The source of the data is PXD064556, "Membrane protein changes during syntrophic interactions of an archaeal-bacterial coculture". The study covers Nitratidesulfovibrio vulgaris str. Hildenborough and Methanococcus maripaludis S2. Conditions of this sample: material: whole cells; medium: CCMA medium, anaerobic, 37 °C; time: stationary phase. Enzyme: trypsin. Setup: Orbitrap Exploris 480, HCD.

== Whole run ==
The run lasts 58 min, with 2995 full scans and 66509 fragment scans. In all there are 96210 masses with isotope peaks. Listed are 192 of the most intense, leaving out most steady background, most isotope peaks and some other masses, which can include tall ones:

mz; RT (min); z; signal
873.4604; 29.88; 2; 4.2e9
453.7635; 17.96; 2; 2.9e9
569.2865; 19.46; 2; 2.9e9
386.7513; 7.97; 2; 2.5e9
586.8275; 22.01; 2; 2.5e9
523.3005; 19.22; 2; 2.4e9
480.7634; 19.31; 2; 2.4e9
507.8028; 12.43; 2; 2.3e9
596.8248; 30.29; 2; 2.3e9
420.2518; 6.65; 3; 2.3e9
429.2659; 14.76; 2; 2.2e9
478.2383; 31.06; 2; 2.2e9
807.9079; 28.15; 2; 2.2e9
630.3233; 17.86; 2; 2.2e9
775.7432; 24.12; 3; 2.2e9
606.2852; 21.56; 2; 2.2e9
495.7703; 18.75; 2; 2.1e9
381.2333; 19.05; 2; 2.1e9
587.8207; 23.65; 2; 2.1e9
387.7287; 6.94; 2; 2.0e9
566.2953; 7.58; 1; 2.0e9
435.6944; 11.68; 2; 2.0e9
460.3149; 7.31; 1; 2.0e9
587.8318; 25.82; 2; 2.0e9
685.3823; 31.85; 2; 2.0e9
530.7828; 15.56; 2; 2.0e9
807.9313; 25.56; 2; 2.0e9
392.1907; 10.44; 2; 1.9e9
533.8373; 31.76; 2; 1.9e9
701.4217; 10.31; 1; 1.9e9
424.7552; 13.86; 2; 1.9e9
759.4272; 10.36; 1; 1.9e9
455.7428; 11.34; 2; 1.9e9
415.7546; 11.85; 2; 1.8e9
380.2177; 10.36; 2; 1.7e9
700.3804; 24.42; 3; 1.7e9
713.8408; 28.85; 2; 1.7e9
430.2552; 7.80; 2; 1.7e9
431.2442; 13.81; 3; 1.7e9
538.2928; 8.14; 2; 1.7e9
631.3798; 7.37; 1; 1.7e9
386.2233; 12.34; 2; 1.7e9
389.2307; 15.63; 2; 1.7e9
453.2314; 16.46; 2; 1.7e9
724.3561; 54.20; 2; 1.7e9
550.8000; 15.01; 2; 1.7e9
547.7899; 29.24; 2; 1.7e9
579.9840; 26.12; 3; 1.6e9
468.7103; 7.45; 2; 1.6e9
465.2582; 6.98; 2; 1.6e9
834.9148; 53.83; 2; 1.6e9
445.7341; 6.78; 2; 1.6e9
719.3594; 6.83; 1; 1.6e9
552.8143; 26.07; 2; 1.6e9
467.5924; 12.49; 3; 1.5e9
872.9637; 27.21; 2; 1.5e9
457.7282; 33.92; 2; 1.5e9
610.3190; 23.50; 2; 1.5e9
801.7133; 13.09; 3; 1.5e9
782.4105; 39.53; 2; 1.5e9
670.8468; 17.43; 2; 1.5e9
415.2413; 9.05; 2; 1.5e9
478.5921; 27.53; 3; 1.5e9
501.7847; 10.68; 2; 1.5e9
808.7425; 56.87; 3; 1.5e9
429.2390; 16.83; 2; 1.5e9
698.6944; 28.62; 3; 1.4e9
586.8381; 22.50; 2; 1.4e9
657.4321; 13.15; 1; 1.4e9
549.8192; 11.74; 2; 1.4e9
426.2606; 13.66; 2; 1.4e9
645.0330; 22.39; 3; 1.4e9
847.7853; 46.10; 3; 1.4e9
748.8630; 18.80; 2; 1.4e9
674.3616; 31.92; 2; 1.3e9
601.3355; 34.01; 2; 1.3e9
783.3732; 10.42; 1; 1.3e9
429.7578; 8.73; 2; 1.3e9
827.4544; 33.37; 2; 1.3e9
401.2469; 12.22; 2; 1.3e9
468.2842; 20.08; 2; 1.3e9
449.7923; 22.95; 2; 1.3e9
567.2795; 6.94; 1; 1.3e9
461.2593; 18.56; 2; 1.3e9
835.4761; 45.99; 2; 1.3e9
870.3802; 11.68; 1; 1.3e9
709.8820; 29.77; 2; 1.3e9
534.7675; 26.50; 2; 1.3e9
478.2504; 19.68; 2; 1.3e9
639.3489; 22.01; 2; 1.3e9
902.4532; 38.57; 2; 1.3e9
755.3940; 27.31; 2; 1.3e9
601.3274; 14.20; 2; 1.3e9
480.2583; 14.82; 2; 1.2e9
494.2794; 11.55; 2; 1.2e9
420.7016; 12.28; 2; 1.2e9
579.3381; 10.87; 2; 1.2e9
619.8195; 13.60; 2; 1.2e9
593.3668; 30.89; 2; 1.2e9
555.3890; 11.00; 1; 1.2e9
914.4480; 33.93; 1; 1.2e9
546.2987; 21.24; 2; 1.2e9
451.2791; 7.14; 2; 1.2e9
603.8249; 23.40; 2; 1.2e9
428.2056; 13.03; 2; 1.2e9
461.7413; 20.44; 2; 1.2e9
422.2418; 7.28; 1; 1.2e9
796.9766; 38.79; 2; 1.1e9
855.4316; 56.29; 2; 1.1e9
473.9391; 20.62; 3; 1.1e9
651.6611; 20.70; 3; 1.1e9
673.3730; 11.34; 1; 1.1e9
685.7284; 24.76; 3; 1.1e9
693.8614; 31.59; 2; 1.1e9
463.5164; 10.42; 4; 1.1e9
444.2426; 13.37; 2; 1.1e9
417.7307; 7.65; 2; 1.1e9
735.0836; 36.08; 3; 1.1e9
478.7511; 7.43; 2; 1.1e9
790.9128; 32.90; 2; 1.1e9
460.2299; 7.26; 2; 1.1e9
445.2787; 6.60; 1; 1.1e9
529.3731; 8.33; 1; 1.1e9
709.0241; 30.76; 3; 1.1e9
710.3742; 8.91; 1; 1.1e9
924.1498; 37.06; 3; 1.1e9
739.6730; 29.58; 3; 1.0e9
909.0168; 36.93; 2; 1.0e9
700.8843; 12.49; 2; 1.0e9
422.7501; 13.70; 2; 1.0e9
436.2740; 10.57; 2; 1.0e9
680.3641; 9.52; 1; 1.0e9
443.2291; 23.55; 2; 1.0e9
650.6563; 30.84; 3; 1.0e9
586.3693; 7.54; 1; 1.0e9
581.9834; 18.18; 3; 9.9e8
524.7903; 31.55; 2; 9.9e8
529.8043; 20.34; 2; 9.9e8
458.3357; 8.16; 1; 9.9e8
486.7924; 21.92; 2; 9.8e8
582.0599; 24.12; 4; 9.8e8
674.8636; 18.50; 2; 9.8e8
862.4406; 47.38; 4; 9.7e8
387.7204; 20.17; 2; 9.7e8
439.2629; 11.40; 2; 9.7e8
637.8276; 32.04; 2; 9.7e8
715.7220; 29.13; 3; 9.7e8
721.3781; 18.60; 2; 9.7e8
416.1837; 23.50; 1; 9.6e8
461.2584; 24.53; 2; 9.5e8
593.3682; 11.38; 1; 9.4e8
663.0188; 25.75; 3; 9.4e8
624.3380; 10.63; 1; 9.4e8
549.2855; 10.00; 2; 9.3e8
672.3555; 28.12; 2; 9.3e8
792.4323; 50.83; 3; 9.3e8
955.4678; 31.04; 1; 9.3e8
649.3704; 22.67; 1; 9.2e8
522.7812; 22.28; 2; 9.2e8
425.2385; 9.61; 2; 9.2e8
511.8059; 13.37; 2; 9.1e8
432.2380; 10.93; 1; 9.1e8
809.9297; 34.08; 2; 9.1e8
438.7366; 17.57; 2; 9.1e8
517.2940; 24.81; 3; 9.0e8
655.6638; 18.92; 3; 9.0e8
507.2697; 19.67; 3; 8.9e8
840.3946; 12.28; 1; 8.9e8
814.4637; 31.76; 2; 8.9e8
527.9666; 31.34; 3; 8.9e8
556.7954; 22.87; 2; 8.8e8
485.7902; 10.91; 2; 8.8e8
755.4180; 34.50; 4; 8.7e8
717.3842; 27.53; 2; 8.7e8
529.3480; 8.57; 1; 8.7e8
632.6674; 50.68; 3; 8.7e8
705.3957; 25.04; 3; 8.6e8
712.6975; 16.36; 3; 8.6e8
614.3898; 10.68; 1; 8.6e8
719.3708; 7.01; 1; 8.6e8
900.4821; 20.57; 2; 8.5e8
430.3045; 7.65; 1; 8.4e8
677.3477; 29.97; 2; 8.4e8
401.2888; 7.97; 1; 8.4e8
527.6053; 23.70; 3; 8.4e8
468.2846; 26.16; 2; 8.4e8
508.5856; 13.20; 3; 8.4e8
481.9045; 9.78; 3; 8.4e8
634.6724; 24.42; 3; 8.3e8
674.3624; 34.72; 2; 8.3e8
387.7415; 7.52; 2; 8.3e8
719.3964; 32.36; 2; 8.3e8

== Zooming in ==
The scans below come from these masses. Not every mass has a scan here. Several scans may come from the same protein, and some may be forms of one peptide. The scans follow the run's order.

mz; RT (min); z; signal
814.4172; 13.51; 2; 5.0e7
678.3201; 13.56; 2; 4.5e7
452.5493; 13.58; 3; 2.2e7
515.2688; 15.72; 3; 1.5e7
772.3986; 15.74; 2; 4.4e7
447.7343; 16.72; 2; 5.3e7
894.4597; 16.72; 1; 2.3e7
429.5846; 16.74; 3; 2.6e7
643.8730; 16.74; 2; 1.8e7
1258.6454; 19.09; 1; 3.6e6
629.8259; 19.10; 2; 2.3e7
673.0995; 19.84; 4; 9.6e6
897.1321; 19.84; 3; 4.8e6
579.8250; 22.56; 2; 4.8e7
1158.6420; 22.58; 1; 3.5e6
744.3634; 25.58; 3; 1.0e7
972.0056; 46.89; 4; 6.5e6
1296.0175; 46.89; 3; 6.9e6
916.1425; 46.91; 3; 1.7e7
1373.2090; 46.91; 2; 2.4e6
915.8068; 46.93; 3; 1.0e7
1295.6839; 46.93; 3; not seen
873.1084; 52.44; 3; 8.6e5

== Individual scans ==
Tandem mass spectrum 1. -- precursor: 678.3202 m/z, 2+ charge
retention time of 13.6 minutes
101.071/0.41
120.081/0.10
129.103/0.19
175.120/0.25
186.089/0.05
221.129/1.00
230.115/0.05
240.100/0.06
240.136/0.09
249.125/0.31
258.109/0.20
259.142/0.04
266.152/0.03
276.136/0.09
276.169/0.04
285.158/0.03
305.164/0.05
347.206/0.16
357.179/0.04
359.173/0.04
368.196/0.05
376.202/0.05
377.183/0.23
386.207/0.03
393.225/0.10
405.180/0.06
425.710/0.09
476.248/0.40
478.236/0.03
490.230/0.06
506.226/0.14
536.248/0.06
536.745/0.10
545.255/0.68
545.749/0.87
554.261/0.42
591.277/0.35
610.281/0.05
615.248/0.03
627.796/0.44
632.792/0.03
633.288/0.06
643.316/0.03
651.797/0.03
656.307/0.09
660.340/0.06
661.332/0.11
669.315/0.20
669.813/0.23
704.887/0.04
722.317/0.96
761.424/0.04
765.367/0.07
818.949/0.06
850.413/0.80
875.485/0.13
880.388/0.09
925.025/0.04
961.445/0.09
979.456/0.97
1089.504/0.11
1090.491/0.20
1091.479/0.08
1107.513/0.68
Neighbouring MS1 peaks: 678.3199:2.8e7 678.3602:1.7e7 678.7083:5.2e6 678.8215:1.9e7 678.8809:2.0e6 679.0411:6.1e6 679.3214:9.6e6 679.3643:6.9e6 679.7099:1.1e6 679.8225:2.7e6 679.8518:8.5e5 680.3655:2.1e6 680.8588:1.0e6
Identified fragments:
221.129	a2
979.456	y8
722.317	y6
545.749	y9-NH3++
850.413	y7
1107.513	y9
545.255	y9-H2O++
627.796	y10++
554.261	y9++
101.071	immonium Q
476.248	y4
591.277	y5
249.125	b2
175.120	y1
669.813	precursor-H2O++ isotope
377.183	b3
1090.491	y9-NH3
669.315	precursor-H2O++
258.109	int. QE
347.206	y3
506.226	b4
1089.504	y9-H2O
120.081	immonium F
425.710	y7++
961.445	y8-H2O
880.388	b7
276.136	int. FQ
765.367	b6
240.100	int. QE-H2O
490.230	y8++
405.180	int. FQE
230.115	int. QE-CO
368.196	int. QEK-H2O
259.142	y2-NH3
276.169	y2
359.173	b3-H2O
386.207	int. QEK
Proposed peptides:
1) TFQEKMDEATR - 0.99

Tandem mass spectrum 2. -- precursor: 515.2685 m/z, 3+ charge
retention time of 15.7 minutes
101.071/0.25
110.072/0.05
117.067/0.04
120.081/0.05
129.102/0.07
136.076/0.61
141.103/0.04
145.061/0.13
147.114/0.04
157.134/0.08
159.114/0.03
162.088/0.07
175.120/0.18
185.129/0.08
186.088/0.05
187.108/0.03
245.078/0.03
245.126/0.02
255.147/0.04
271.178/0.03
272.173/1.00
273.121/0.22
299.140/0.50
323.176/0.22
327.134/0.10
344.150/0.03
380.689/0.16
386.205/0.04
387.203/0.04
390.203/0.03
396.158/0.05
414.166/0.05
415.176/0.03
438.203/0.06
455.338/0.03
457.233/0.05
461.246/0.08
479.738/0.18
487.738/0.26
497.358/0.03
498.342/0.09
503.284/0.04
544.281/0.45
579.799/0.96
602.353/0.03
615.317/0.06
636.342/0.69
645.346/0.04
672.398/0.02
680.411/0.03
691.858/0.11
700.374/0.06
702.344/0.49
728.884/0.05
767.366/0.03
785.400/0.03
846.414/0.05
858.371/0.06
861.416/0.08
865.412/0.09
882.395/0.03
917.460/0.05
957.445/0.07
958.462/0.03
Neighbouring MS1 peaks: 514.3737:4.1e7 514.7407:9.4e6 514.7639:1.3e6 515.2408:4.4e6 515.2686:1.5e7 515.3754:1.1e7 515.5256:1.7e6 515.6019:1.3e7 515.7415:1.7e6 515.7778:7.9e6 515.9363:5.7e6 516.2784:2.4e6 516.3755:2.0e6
Identified fragments:
579.799	y10++
636.342	y11++
544.281	y9++
487.738	y8++
101.071	immonium Q
323.176	y5++
273.121	b3
175.120	y1
380.689	y6++
145.061	b2
691.858	y12-NH3++
157.134	int. LA-CO
185.129	int. LA
957.445	y8-NH3
700.374	y12++
438.203	y7++
858.371	y7-NH3
186.088	int. GQ
728.884	y13++
117.067	a2
645.346	y5
386.205	b4
245.126	a3
Proposed peptides:
1) SGQLAIVDDQGRER - 0.99
Looks chimeric with: YYSVEDPR, charge 2, m/z 514.74; its peaks: y2 272.173, b2 327.134, y3 387.203, b3 414.166, y5 615.317, y6 702.344, y7 865.412

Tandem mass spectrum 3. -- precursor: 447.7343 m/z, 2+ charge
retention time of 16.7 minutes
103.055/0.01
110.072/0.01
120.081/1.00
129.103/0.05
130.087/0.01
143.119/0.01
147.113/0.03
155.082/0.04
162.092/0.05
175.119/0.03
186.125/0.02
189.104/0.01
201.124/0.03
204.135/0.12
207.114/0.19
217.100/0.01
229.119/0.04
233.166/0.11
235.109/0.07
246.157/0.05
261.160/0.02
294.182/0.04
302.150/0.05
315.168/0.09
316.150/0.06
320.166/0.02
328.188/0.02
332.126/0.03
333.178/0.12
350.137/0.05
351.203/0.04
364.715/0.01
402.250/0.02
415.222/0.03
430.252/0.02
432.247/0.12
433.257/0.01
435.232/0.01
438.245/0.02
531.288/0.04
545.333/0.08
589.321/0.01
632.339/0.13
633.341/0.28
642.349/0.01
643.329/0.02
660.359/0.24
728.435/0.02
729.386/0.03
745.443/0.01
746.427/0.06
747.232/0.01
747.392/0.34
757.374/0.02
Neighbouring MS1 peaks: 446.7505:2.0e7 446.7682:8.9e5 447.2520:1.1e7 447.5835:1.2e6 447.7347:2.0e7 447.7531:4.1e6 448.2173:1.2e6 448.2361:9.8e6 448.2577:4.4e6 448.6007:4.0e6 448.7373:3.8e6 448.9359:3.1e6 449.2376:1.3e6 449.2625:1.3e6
Identified fragments:
120.081	immonium F
747.392	y7
660.359	y6
207.114	a2
432.247	y4
204.135	y2
333.178	y3
315.168	y3-H2O
545.333	y5
235.109	b2
316.150	y3-NH3
129.103	y1-H2O
350.137	b3
229.119	int. DI
729.386	y7-H2O
147.113	y1
332.126	b3-H2O
415.222	y4-NH3
201.124	int. DI-CO
328.188	int. DIV
643.329	y6-NH3
186.125	y2-H2O
130.087	y1-NH3
642.349	y6-H2O
217.100	b2-H2O
Proposed peptides:
1) FSDIVEGK - 0.99

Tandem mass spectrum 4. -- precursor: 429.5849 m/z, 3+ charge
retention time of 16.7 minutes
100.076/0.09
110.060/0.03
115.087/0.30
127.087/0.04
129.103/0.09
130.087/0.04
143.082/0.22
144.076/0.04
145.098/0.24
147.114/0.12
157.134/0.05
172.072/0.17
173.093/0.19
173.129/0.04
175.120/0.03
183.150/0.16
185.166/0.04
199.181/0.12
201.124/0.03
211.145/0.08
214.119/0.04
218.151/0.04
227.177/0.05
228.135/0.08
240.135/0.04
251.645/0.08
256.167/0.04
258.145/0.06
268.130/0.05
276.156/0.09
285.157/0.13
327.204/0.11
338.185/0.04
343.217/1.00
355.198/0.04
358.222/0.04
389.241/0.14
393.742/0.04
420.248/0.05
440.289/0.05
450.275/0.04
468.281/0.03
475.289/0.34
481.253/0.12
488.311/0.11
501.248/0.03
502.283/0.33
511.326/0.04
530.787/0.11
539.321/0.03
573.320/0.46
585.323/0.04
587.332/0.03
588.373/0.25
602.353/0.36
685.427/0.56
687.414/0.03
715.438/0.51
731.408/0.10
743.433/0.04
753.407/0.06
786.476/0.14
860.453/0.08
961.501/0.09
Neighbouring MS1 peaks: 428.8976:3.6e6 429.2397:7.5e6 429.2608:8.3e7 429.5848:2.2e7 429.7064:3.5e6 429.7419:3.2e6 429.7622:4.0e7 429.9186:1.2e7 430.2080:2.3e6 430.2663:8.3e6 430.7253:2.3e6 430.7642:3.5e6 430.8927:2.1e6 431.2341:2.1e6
Identified fragments:
147.114	y1
481.253	y8++
199.181	a2
530.787	y9++
731.408	y6
129.103	y1-H2O
961.501	y8
860.453	y7
227.177	b2
130.087	y1-NH3
587.332	y10++
Proposed peptides:
1) LLVTEGEEIRK - 0.90
Looks chimeric with: NGIAPMVR, charge 2, m/z 429.24; its peaks: b2 172.072, y1 175.120, b3 285.157, y4 502.283, y5 573.320, y7 743.433

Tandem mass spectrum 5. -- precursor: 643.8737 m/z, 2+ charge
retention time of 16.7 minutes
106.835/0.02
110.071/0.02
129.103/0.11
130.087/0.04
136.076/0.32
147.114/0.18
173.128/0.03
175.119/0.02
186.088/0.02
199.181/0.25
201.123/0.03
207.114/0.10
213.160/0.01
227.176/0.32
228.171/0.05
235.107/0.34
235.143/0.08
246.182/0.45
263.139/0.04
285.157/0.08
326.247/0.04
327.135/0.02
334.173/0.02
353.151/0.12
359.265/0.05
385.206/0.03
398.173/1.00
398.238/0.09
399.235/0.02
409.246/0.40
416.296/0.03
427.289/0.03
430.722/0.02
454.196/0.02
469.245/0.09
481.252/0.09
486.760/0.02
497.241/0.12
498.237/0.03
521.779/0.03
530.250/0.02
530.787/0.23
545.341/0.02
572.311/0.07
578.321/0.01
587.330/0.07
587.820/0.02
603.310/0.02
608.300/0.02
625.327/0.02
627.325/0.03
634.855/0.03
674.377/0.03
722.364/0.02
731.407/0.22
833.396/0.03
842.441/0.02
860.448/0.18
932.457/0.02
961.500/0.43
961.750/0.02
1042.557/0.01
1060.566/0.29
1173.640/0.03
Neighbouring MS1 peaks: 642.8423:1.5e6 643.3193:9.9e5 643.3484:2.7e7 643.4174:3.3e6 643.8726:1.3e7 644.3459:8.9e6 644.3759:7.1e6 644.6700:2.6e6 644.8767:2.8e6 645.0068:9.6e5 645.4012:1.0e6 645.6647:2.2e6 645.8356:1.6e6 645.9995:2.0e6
The same neutral mass as scan 4, at another charge and at about the same time. The peaks in common include scan 4's b2, y1, y6, y7, y8, y8++, y9++ and y10++.
Identified fragments:
961.500	y8
227.176	b2
1060.566	y9
199.181	a2
530.787	y9++
731.407	y6
147.114	y1
860.448	y7
129.103	y1-H2O
481.252	y8++
587.330	y10++
326.247	b3
130.087	y1-NH3
427.289	b4
416.296	y3
1173.640	y10
674.377	y5
634.855	precursor-H2O++
521.779	y9-H2O++
545.341	y4
399.235	int. EIR
430.722	y7++
842.441	y7-H2O
1042.557	y9-H2O
578.321	y10-H2O++
Proposed peptides:
1) LLVTEGEEIRK - 0.99

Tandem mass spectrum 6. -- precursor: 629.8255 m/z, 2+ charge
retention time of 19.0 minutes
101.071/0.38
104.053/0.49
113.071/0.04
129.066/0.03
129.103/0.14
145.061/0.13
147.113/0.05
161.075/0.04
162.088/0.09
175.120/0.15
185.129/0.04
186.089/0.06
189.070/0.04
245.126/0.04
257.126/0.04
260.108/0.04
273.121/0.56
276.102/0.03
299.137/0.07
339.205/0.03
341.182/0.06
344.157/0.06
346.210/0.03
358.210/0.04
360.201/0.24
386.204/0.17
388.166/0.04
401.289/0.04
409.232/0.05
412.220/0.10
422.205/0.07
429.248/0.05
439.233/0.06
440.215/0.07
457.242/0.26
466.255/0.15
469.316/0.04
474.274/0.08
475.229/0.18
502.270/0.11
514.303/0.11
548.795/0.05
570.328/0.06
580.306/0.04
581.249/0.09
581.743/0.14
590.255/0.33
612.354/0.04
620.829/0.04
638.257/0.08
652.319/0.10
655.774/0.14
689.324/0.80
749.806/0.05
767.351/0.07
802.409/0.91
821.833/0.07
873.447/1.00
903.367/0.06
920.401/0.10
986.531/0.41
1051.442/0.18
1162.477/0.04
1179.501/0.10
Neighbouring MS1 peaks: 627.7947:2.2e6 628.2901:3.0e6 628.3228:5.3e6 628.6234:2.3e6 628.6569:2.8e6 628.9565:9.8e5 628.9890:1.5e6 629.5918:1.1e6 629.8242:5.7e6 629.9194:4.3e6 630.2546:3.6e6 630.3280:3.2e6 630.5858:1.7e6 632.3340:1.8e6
Against scan 2, the neutral mass is about 285.15 Da lighter. Shared peaks include that scan's b2, b3, b4 and y1. Moved by the same mass: that scan's y5 to 360.201 (y3 here).
Identified fragments:
873.447	y8
802.409	y7
689.324	y6
273.121	b3
986.531	y9
101.071	immonium Q
590.255	y5
457.242	b5
360.201	y3
475.229	y4
386.204	b4
175.120	y1
145.061	b2
440.215	b5-NH3
439.233	b5-H2O
570.328	b6
186.089	int. GQ
548.795	y10-H2O++
429.248	a5
185.129	int. LA
358.210	a4
245.126	a3
Proposed peptides:
1) SGQLAIVDDQGR - 0.99
Looks chimeric with: GGMGSGMMQM[+15.9949]HDGEGPHR, charge 3, m/z 629.92; its peaks: y3 409.232, y4 466.255, y6 652.319, y7 767.351, y9 1051.442, y10 1179.501

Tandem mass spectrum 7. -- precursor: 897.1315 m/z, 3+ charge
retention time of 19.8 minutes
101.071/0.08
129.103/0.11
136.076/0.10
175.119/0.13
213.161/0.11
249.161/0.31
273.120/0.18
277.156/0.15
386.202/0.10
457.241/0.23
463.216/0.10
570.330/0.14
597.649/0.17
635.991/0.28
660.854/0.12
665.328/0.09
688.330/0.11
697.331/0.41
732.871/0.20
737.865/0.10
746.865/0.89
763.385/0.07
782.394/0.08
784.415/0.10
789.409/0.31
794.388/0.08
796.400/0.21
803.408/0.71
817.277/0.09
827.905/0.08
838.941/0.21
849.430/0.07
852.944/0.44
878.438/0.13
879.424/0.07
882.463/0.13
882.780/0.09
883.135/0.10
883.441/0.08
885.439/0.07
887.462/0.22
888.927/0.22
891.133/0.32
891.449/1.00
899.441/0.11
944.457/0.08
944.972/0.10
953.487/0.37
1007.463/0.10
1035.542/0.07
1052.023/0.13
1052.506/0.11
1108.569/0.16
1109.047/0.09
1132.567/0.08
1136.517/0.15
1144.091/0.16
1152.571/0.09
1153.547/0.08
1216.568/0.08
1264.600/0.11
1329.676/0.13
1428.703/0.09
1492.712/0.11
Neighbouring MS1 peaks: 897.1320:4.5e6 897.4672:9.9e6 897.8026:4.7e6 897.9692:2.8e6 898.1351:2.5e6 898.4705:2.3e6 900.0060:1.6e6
Against scan 2, this peptide measures about 1145.59 Da heavier. Recurring here: that scan's b3, b4 and y1. Moved by the same mass, divided by the ion's charge: scan 2's y6++ to 953.487 (y16++ here), y10++ to 1152.571 (y20++ here).
Identified fragments:
891.449	precursor-NH3+++
953.487	y16++
891.133	precursor-H2O+++
457.241	b5
887.462	y15-NH3++
273.120	b3
1144.091	y20-NH3++
1108.569	y19-NH3++
570.330	b6
1052.023	y18-NH3++
175.119	y1
660.854	y11++
899.441	b9
136.076	immonium Y
386.202	b4
944.972	y16-NH3++
784.415	b8
1152.571	y20++
883.441	b16-NH3++
101.071	immonium Q
944.457	y16-H2O++
827.905	b15++
763.385	b14++
1035.542	y9
Proposed peptides:
1) SGQLAIVDDQGREREKYTLPNGSR - 0.90

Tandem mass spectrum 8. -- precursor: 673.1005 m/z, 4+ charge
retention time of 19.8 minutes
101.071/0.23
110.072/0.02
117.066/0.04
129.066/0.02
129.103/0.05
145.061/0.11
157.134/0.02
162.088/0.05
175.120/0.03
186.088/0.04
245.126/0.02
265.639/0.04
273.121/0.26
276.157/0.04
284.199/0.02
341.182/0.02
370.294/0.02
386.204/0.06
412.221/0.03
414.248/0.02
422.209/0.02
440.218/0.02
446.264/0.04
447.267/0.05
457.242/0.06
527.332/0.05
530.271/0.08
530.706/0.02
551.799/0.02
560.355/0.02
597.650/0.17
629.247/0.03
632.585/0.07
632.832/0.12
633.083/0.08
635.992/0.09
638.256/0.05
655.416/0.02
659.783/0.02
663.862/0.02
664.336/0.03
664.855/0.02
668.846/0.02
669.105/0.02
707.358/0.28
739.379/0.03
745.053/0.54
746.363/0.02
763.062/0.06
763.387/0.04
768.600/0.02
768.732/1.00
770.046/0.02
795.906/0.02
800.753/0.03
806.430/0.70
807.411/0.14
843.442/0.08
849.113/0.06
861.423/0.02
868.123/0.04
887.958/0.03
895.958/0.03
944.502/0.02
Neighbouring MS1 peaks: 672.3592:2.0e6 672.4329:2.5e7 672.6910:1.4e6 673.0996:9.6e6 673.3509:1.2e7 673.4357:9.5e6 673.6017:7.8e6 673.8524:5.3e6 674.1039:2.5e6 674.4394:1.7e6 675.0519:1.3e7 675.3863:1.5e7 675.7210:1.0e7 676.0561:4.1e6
Same neutral mass as scan 7, at another charge and at about the same time. The peaks in common include that scan's b3, b4, b5, b14++ and y1.
Identified fragments:
768.732	y20+++
806.430	y21+++
745.053	y19+++
707.358	y18+++
273.121	b3
101.071	immonium Q
597.650	y15+++
145.061	b2
635.992	y16+++
530.271	y5
849.113	y22+++
386.204	b4
457.242	b5
186.088	int. GQ
117.066	a2
763.387	b14++
265.639	y5++
868.123	y23+++
175.120	y1
245.126	a3
668.846	precursor-NH3++++
414.248	int. REK
284.199	int. AIV
440.218	b5-NH3
Proposed peptides:
1) SGQLAIVDDQGREREKYTLPNGSR - 0.90

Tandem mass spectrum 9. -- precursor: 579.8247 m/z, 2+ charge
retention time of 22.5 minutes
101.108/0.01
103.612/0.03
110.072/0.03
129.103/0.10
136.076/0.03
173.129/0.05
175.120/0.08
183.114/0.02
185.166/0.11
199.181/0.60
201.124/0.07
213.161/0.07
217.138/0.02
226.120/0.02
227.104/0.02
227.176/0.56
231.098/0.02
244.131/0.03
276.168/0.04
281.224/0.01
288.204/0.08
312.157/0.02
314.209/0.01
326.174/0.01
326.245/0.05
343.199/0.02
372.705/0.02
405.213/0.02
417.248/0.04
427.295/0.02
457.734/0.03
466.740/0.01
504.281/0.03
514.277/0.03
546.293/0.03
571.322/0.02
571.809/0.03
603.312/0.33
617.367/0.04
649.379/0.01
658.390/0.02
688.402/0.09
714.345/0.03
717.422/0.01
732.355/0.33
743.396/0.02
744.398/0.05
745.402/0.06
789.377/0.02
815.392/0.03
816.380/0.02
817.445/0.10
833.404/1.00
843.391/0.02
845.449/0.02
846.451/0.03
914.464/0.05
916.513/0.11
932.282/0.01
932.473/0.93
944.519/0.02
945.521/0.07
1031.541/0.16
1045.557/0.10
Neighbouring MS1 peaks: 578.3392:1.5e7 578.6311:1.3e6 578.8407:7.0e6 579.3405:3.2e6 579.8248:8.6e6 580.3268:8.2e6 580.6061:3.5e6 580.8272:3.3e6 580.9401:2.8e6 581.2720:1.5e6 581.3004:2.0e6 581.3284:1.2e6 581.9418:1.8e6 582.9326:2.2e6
Relative to scan 5, the neutral mass is about 128.10 Da lighter. Recurring here: scan 5's b2, b3 and b4. Moved by the same mass: that scan's y3 to 288.204 (y2 here), y4 to 417.248 (y3 here), y6 to 603.312 (y5 here), y7 to 732.355 (y6 here), y8 to 833.404 (y7 here).
Identified fragments:
833.404	y7
932.473	y8
199.181	a2
227.176	b2
603.312	y5
732.355	y6
185.166	int. LV-CO
1045.557	y9
288.204	y2
175.120	y1
213.161	int. LV
201.124	int. VT
914.464	y8-H2O
173.129	int. VT-CO
326.245	b3
417.248	y3
457.734	y8-H2O++
714.345	y6-H2O
815.392	y7-H2O
546.293	y4
514.277	y9-H2O++
183.114	int. VT-H2O
231.098	int. TE
816.380	y7-NH3
427.295	b4
466.740	y8++
314.209	int. LVT
Proposed peptides:
1) LLVTEGEEIR - 0.99

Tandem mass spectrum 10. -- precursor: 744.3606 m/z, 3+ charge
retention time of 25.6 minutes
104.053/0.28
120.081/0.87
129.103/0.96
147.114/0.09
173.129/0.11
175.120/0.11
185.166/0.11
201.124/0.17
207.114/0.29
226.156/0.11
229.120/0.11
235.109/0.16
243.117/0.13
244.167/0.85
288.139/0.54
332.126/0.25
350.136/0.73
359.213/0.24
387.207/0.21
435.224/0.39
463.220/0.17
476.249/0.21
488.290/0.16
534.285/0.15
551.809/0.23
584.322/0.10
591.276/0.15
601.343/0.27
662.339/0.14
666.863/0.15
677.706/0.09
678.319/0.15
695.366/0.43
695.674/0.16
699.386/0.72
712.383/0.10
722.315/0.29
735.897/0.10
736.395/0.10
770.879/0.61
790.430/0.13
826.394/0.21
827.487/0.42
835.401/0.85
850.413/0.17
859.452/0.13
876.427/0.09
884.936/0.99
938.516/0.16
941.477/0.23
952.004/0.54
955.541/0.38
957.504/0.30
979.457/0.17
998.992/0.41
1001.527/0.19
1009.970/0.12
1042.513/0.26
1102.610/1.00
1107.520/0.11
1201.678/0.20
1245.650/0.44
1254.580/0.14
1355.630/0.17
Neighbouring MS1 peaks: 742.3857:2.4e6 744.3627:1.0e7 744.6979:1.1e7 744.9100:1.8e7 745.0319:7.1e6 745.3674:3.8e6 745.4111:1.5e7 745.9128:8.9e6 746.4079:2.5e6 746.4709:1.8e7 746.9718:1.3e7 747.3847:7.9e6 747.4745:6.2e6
Relative to scan 1, the neutral mass is about 875.43 Da heavier. Recurring here: that scan's y1, y4, y5, y6, y7, y8 and y9.
Identified fragments:
884.936	y15++
120.081	immonium F
835.401	y14++
350.136	b3
770.879	y13++
998.992	y17++
435.224	a4
722.315	y6
207.114	a2
104.053	immonium M
1042.513	y18++
332.126	b3-H2O
941.477	y16++
826.394	y14-H2O++
476.249	y4
201.124	int. DI-CO
463.220	b4
850.413	y7
979.457	y8
1355.630	y11
235.109	b2
678.319	y11++
591.276	y5
1254.580	y10
1107.520	y9
229.120	int. DI
175.120	y1
876.427	y15-NH3++
Proposed peptides:
1) FSDIVEGKTFQEKMDEATR - 0.99
Looks chimeric with: VGMVFQKPNPFPK, charge 2, m/z 744.91; its peaks: y1 147.114, y2 244.167, b3 288.139, b4 387.207, y4 488.290, b6 662.339, y6 699.386, b7 790.430, y7 827.487, y8 955.541, b9 1001.527, y9 1102.610, y10 1201.678, b11 1245.650

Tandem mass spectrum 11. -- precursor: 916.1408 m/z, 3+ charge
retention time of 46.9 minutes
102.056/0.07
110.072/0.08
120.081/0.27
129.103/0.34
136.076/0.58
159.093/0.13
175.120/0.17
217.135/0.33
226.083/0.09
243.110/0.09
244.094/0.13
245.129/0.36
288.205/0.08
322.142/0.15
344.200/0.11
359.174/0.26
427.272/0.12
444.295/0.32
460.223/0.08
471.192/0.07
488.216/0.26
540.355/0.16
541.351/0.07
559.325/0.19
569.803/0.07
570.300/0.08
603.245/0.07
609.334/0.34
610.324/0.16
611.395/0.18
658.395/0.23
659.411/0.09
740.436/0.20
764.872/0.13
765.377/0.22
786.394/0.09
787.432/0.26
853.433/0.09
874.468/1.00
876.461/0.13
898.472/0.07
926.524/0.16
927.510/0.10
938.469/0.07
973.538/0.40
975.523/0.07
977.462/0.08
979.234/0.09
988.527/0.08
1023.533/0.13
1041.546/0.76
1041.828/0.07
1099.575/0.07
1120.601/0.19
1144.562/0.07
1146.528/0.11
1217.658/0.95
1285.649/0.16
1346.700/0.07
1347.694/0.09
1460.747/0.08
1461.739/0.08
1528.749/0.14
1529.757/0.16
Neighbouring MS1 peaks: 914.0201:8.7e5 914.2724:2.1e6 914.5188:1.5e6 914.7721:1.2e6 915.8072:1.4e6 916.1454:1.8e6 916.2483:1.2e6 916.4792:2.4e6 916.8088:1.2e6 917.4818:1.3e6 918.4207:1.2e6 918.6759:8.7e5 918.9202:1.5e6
Identified fragments:
874.468	y8
1217.658	y11
1041.546	b9
973.538	y9
245.129	int. PF
609.334	y11++
217.135	int. PF-CO
444.295	y4
120.081	immonium F
488.216	int. PFNE
787.432	y7
359.174	int. PFN
658.395	y6
765.377	b13++ isotope
740.436	b7
1120.601	y10
559.325	y5
611.395	b6
175.120	y1
1529.757	b13 isotope
1285.649	b11
540.355	b5
926.524	b8
1528.749	b13
244.094	int. NE
764.872	b13++
1023.533	b9-H2O
159.093	immonium W
427.272	b4
344.200	int. PFV
226.083	int. NE-H2O
1347.694	y12 isotope
288.205	y2
1461.739	y13 isotope
1460.747	y13
570.300	b10++ isotope
1346.700	y12
102.056	immonium E
569.803	b10++
Proposed peptides:
1) KGQILAEWDPFNEPFVSEVDGVIR isolated at M+1 - 0.90
2) KGQILAEWDPFN[+0.9840]EPFVSEVDGVIR - 0.10
The extra dalton could be deamidation or an isotope peak.

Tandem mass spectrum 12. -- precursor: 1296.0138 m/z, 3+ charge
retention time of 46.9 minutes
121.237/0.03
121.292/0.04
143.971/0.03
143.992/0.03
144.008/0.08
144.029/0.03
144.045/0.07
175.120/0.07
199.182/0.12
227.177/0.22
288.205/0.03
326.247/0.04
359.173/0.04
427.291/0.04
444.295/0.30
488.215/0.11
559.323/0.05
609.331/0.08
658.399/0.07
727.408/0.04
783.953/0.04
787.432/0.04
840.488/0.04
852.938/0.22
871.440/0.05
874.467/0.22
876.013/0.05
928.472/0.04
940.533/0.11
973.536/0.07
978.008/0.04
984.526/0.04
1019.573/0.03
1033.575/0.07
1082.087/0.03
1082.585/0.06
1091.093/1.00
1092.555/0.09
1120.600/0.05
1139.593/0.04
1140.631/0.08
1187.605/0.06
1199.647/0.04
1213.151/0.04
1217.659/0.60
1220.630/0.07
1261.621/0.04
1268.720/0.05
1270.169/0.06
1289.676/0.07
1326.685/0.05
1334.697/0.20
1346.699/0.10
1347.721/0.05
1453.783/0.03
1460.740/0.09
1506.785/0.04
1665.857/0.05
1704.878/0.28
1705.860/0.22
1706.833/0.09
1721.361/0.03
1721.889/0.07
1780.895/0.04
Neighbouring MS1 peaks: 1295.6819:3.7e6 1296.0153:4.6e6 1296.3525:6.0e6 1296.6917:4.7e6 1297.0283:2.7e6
Identified fragments:
1091.093	b19++
1217.659	y11
444.295	y4
1704.878	y15
227.177	b2
852.938	y15++
874.467	y8
1334.697	b23++
199.182	a2
488.215	int. PFNE
940.533	b17++
1346.699	y12
1460.740	y13
609.331	y11++
1140.631	b10
175.120	y1
658.399	y6
1033.575	b18++
1289.676	precursor-H2O+++
973.536	y9
1082.585	b19-NH3++
1270.169	b22++
871.440	b8
876.013	b16++
1120.600	y10
559.323	y5
1268.720	b11
727.408	b13++
984.526	b9
787.432	y7
326.247	b3
783.953	b14++
427.291	b4
359.173	int. PFN
1213.151	b21++
840.488	b15++
1199.647	y11-H2O
1139.593	b20++
1721.361	b30++
1082.087	b19-H2O++
1453.783	b13
288.205	y2
Proposed peptides:
1) LLVTEGEEIRKGQILAEWDPFNEPFVSEVDGVIR isolated at M+1 - 0.99

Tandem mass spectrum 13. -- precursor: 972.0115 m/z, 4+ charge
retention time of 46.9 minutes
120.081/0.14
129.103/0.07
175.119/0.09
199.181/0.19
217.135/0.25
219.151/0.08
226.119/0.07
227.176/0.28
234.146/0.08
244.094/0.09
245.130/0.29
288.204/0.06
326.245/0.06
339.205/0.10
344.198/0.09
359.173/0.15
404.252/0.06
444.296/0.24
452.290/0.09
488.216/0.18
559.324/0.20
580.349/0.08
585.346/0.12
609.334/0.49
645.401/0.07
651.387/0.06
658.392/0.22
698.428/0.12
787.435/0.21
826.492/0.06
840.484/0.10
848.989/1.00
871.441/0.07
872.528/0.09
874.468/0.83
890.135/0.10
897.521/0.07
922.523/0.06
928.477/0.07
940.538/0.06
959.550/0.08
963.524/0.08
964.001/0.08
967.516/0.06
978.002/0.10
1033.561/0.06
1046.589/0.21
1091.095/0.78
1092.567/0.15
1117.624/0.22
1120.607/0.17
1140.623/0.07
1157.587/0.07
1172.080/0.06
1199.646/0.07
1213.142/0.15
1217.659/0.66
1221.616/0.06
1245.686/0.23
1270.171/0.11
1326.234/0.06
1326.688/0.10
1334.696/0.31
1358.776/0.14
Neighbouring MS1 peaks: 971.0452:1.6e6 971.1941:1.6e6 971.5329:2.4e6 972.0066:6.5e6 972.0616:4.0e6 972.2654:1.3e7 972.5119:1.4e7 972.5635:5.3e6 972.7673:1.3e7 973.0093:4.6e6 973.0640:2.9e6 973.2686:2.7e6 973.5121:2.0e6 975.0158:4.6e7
Relative to scan 9, this peptide measures about 2726.38 Da heavier. Recurring here: scan 9's b2, b3, y1 and y2.
Identified fragments:
874.468	y8
1091.095	b19++
1217.659	y11
609.334	y11++
1334.696	b23++
245.130	int. PF
227.176	b2
217.135	int. PF-CO
444.296	y4
658.392	y6
787.435	y7
559.324	y5
199.181	a2
488.216	int. PFNE
1120.607	y10
359.173	int. PFN
1213.142	b21++
120.081	immonium F
1270.171	b22++
840.484	b15++
890.135	b23+++
244.094	int. NE
175.119	y1
1140.623	b10
1199.646	y11-H2O
871.441	b8
288.204	y2
940.538	b17++
967.516	precursor-H2O++++
1033.561	b18++
326.245	b3
Proposed peptides:
1) LLVTEGEEIRKGQILAEWDPFNEPFVSEVDGVIR - 0.99
Looks chimeric with: VFPGALLQASSGAVLQAVSK, charge 2, m/z 972.06; its peaks: y2 234.146, b3 344.198, y4 404.252, b6 585.346, b7 698.428, b8 826.492, y9 872.528, b9 897.521, y11 1046.589, y12 1117.624, y13 1245.686, y14 1358.776

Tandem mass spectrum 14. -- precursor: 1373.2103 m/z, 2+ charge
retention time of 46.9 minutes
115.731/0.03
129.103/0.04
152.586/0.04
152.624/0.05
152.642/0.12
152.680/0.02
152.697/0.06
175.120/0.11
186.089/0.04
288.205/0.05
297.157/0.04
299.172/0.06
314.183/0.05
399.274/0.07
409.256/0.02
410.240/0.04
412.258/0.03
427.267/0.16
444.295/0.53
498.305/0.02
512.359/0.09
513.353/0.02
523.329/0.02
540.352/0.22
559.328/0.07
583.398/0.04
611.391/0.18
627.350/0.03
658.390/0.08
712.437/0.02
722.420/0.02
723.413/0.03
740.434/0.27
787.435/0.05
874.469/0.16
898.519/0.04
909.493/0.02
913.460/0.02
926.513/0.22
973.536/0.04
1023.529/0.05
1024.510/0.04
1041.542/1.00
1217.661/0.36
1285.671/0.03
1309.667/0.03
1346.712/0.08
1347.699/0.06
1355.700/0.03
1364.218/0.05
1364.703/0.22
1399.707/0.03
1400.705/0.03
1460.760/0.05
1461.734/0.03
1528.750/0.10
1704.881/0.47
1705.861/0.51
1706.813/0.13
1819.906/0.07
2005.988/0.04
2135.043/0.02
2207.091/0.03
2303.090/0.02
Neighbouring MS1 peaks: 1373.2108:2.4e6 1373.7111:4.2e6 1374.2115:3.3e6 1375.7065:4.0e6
Against scan 13, the neutral mass is about 1139.61 Da lighter. Shared peaks include scan 13's y1, y2, y4, y5, y6, y7, y8 and y11.
Identified fragments:
1041.542	b9
444.295	y4
1704.881	y15
1217.661	y11
740.434	b7
540.352	b5
926.513	b8
1364.703	precursor-NH3++
611.391	b6
874.469	y8
427.267	b4
175.120	y1
1528.750	b13
512.359	a5
1346.712	y12
658.390	y6
1819.906	y16
399.274	a4
559.328	y5
299.172	int. GQI
314.183	b3
787.435	y7
1460.760	y13
288.205	y2
1023.529	b9-H2O
1024.510	b9-NH3
583.398	a6
973.536	y9
410.240	b4-NH3
297.157	b3-NH3
2005.988	y17
186.089	int. GQ
898.519	a8
1285.671	b11
1400.705	b12 isotope
723.413	b7-NH3
412.258	int. GQIL
1399.707	b12
523.329	b5-NH3
722.420	b7-H2O
2135.043	y18
712.437	a7
409.256	b4-H2O
909.493	b8-NH3
Proposed peptides:
1) KGQILAEWDPFNEPFVSEVDGVIR - 0.99

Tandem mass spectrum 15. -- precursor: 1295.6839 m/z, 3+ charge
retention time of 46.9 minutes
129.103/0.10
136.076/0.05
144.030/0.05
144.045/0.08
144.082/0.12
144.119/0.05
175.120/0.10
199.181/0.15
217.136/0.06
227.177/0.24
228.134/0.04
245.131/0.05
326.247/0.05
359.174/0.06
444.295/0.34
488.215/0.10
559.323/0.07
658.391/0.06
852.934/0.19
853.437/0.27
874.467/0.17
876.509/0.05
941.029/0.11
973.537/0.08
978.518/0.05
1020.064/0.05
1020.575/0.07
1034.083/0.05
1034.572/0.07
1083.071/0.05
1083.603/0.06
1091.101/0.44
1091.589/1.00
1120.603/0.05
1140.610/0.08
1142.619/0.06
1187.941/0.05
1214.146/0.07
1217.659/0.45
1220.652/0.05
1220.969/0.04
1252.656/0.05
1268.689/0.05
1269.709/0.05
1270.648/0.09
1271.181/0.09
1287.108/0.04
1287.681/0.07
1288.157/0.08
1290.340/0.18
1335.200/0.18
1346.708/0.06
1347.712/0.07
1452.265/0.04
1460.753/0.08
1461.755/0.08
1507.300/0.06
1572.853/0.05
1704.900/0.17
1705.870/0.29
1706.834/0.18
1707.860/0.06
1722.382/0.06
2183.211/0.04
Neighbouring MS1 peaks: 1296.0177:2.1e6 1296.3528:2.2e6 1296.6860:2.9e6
Same neutral mass as scan 13, in a different charge state and at about the same time. Shared peaks include scan 13's b19++, y1, y4, y5, y6, y8, y10 and y11.
Identified fragments:
1217.659	y11
1091.101	b19++
444.295	y4
853.437	b8-H2O
227.177	b2
852.934	y15++
874.467	y8
199.181	a2
175.120	y1
488.215	int. PFNE
1461.755	y13 isotope
973.537	y9
1460.753	y13
1347.712	y12 isotope
559.323	y5
1346.708	y12
359.174	int. PFN
658.391	y6
326.247	b3
1120.603	y10
Proposed peptides:
1) LLVTEGEEIRKGQILAEWDPFNEPFVSEVDGVIR - 0.90

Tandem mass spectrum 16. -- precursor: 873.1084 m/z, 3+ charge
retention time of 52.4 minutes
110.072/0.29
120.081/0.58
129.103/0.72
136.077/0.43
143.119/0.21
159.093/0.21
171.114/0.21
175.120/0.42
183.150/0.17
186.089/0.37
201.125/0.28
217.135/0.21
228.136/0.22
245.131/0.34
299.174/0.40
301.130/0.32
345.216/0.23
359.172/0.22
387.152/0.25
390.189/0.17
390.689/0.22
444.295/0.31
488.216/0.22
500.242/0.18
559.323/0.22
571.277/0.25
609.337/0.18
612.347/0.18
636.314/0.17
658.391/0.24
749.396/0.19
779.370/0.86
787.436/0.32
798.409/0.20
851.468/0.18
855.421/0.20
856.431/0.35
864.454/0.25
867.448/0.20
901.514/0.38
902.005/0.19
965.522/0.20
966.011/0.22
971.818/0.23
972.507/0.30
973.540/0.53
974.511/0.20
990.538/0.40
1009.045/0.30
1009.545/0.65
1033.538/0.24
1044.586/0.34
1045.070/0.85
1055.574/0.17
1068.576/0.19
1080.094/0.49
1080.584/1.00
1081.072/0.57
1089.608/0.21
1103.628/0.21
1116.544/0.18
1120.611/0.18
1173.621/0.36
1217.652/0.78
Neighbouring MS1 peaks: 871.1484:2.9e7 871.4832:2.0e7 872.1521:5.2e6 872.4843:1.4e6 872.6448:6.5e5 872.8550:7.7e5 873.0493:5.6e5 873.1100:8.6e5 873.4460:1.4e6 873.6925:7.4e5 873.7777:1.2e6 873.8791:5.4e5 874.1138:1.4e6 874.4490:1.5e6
Relative to scan 14, this peptide measures about 128.10 Da lighter. Recurring here: that scan's y1, y4, y5, y6, y7, y9 and y11. Shifted by that mass: scan 14's b8 to 798.409 (b7 here).
Identified fragments:
1217.652	y11
120.081	immonium F
973.540	y9
175.120	y1
299.174	b3
186.089	b2
787.436	y7
444.295	y4
658.391	y6
488.216	int. PFNE
559.323	y5
359.172	int. PFN
159.093	immonium W
798.409	b7
1120.611	y10
609.337	y11++
612.347	b6
Proposed peptides:
1) GQILAEWDPFNEPFVSEVDGVIR - 0.99

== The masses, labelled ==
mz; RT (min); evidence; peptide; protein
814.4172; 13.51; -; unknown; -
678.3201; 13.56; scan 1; TFQEKMDEATR; rpoC
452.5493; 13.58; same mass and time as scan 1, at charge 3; TFQEKMDEATR; rpoC
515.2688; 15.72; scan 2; SGQLAIVDDQGRER; rpoC
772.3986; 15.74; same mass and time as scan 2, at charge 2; SGQLAIVDDQGRER; rpoC
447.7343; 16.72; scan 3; FSDIVEGK; rpoC
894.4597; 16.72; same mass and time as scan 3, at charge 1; FSDIVEGK; rpoC
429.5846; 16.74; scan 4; LLVTEGEEIRK; rpoC
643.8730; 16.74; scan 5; LLVTEGEEIRK; rpoC
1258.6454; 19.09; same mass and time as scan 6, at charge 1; SGQLAIVDDQGR; rpoC
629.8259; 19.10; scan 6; SGQLAIVDDQGR; rpoC
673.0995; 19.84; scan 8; SGQLAIVDDQGREREKYTLPNGSR; rpoC
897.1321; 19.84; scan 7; SGQLAIVDDQGREREKYTLPNGSR; rpoC
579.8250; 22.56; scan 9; LLVTEGEEIR; rpoC
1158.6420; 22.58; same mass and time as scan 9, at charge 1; LLVTEGEEIR; rpoC
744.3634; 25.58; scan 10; FSDIVEGKTFQEKMDEATR; rpoC
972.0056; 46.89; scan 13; LLVTEGEEIRKGQILAEWDPFNEPFVSEVDGVIR; rpoC
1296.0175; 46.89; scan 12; LLVTEGEEIRKGQILAEWDPFNEPFVSEVDGVIR isolated at M+1; rpoC
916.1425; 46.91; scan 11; KGQILAEWDPFNEPFVSEVDGVIR isolated at M+1; rpoC
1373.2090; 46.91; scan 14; KGQILAEWDPFNEPFVSEVDGVIR; rpoC
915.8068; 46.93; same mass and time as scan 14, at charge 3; KGQILAEWDPFNEPFVSEVDGVIR; rpoC
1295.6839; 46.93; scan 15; LLVTEGEEIRKGQILAEWDPFNEPFVSEVDGVIR; rpoC
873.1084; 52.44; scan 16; GQILAEWDPFNEPFVSEVDGVIR; rpoC

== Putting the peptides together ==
- Scans 1, 2, 3, 4, 5, 6, 7, 8, 9, 10, 11, 12, 13, 14, 15 and 16: 11 peptides of DNA-directed RNA polymerase subunit beta' (rpoC, Q727C6, Nitratidesulfovibrio vulgaris). These scans cover residues 974-1050 of its 1385 residues.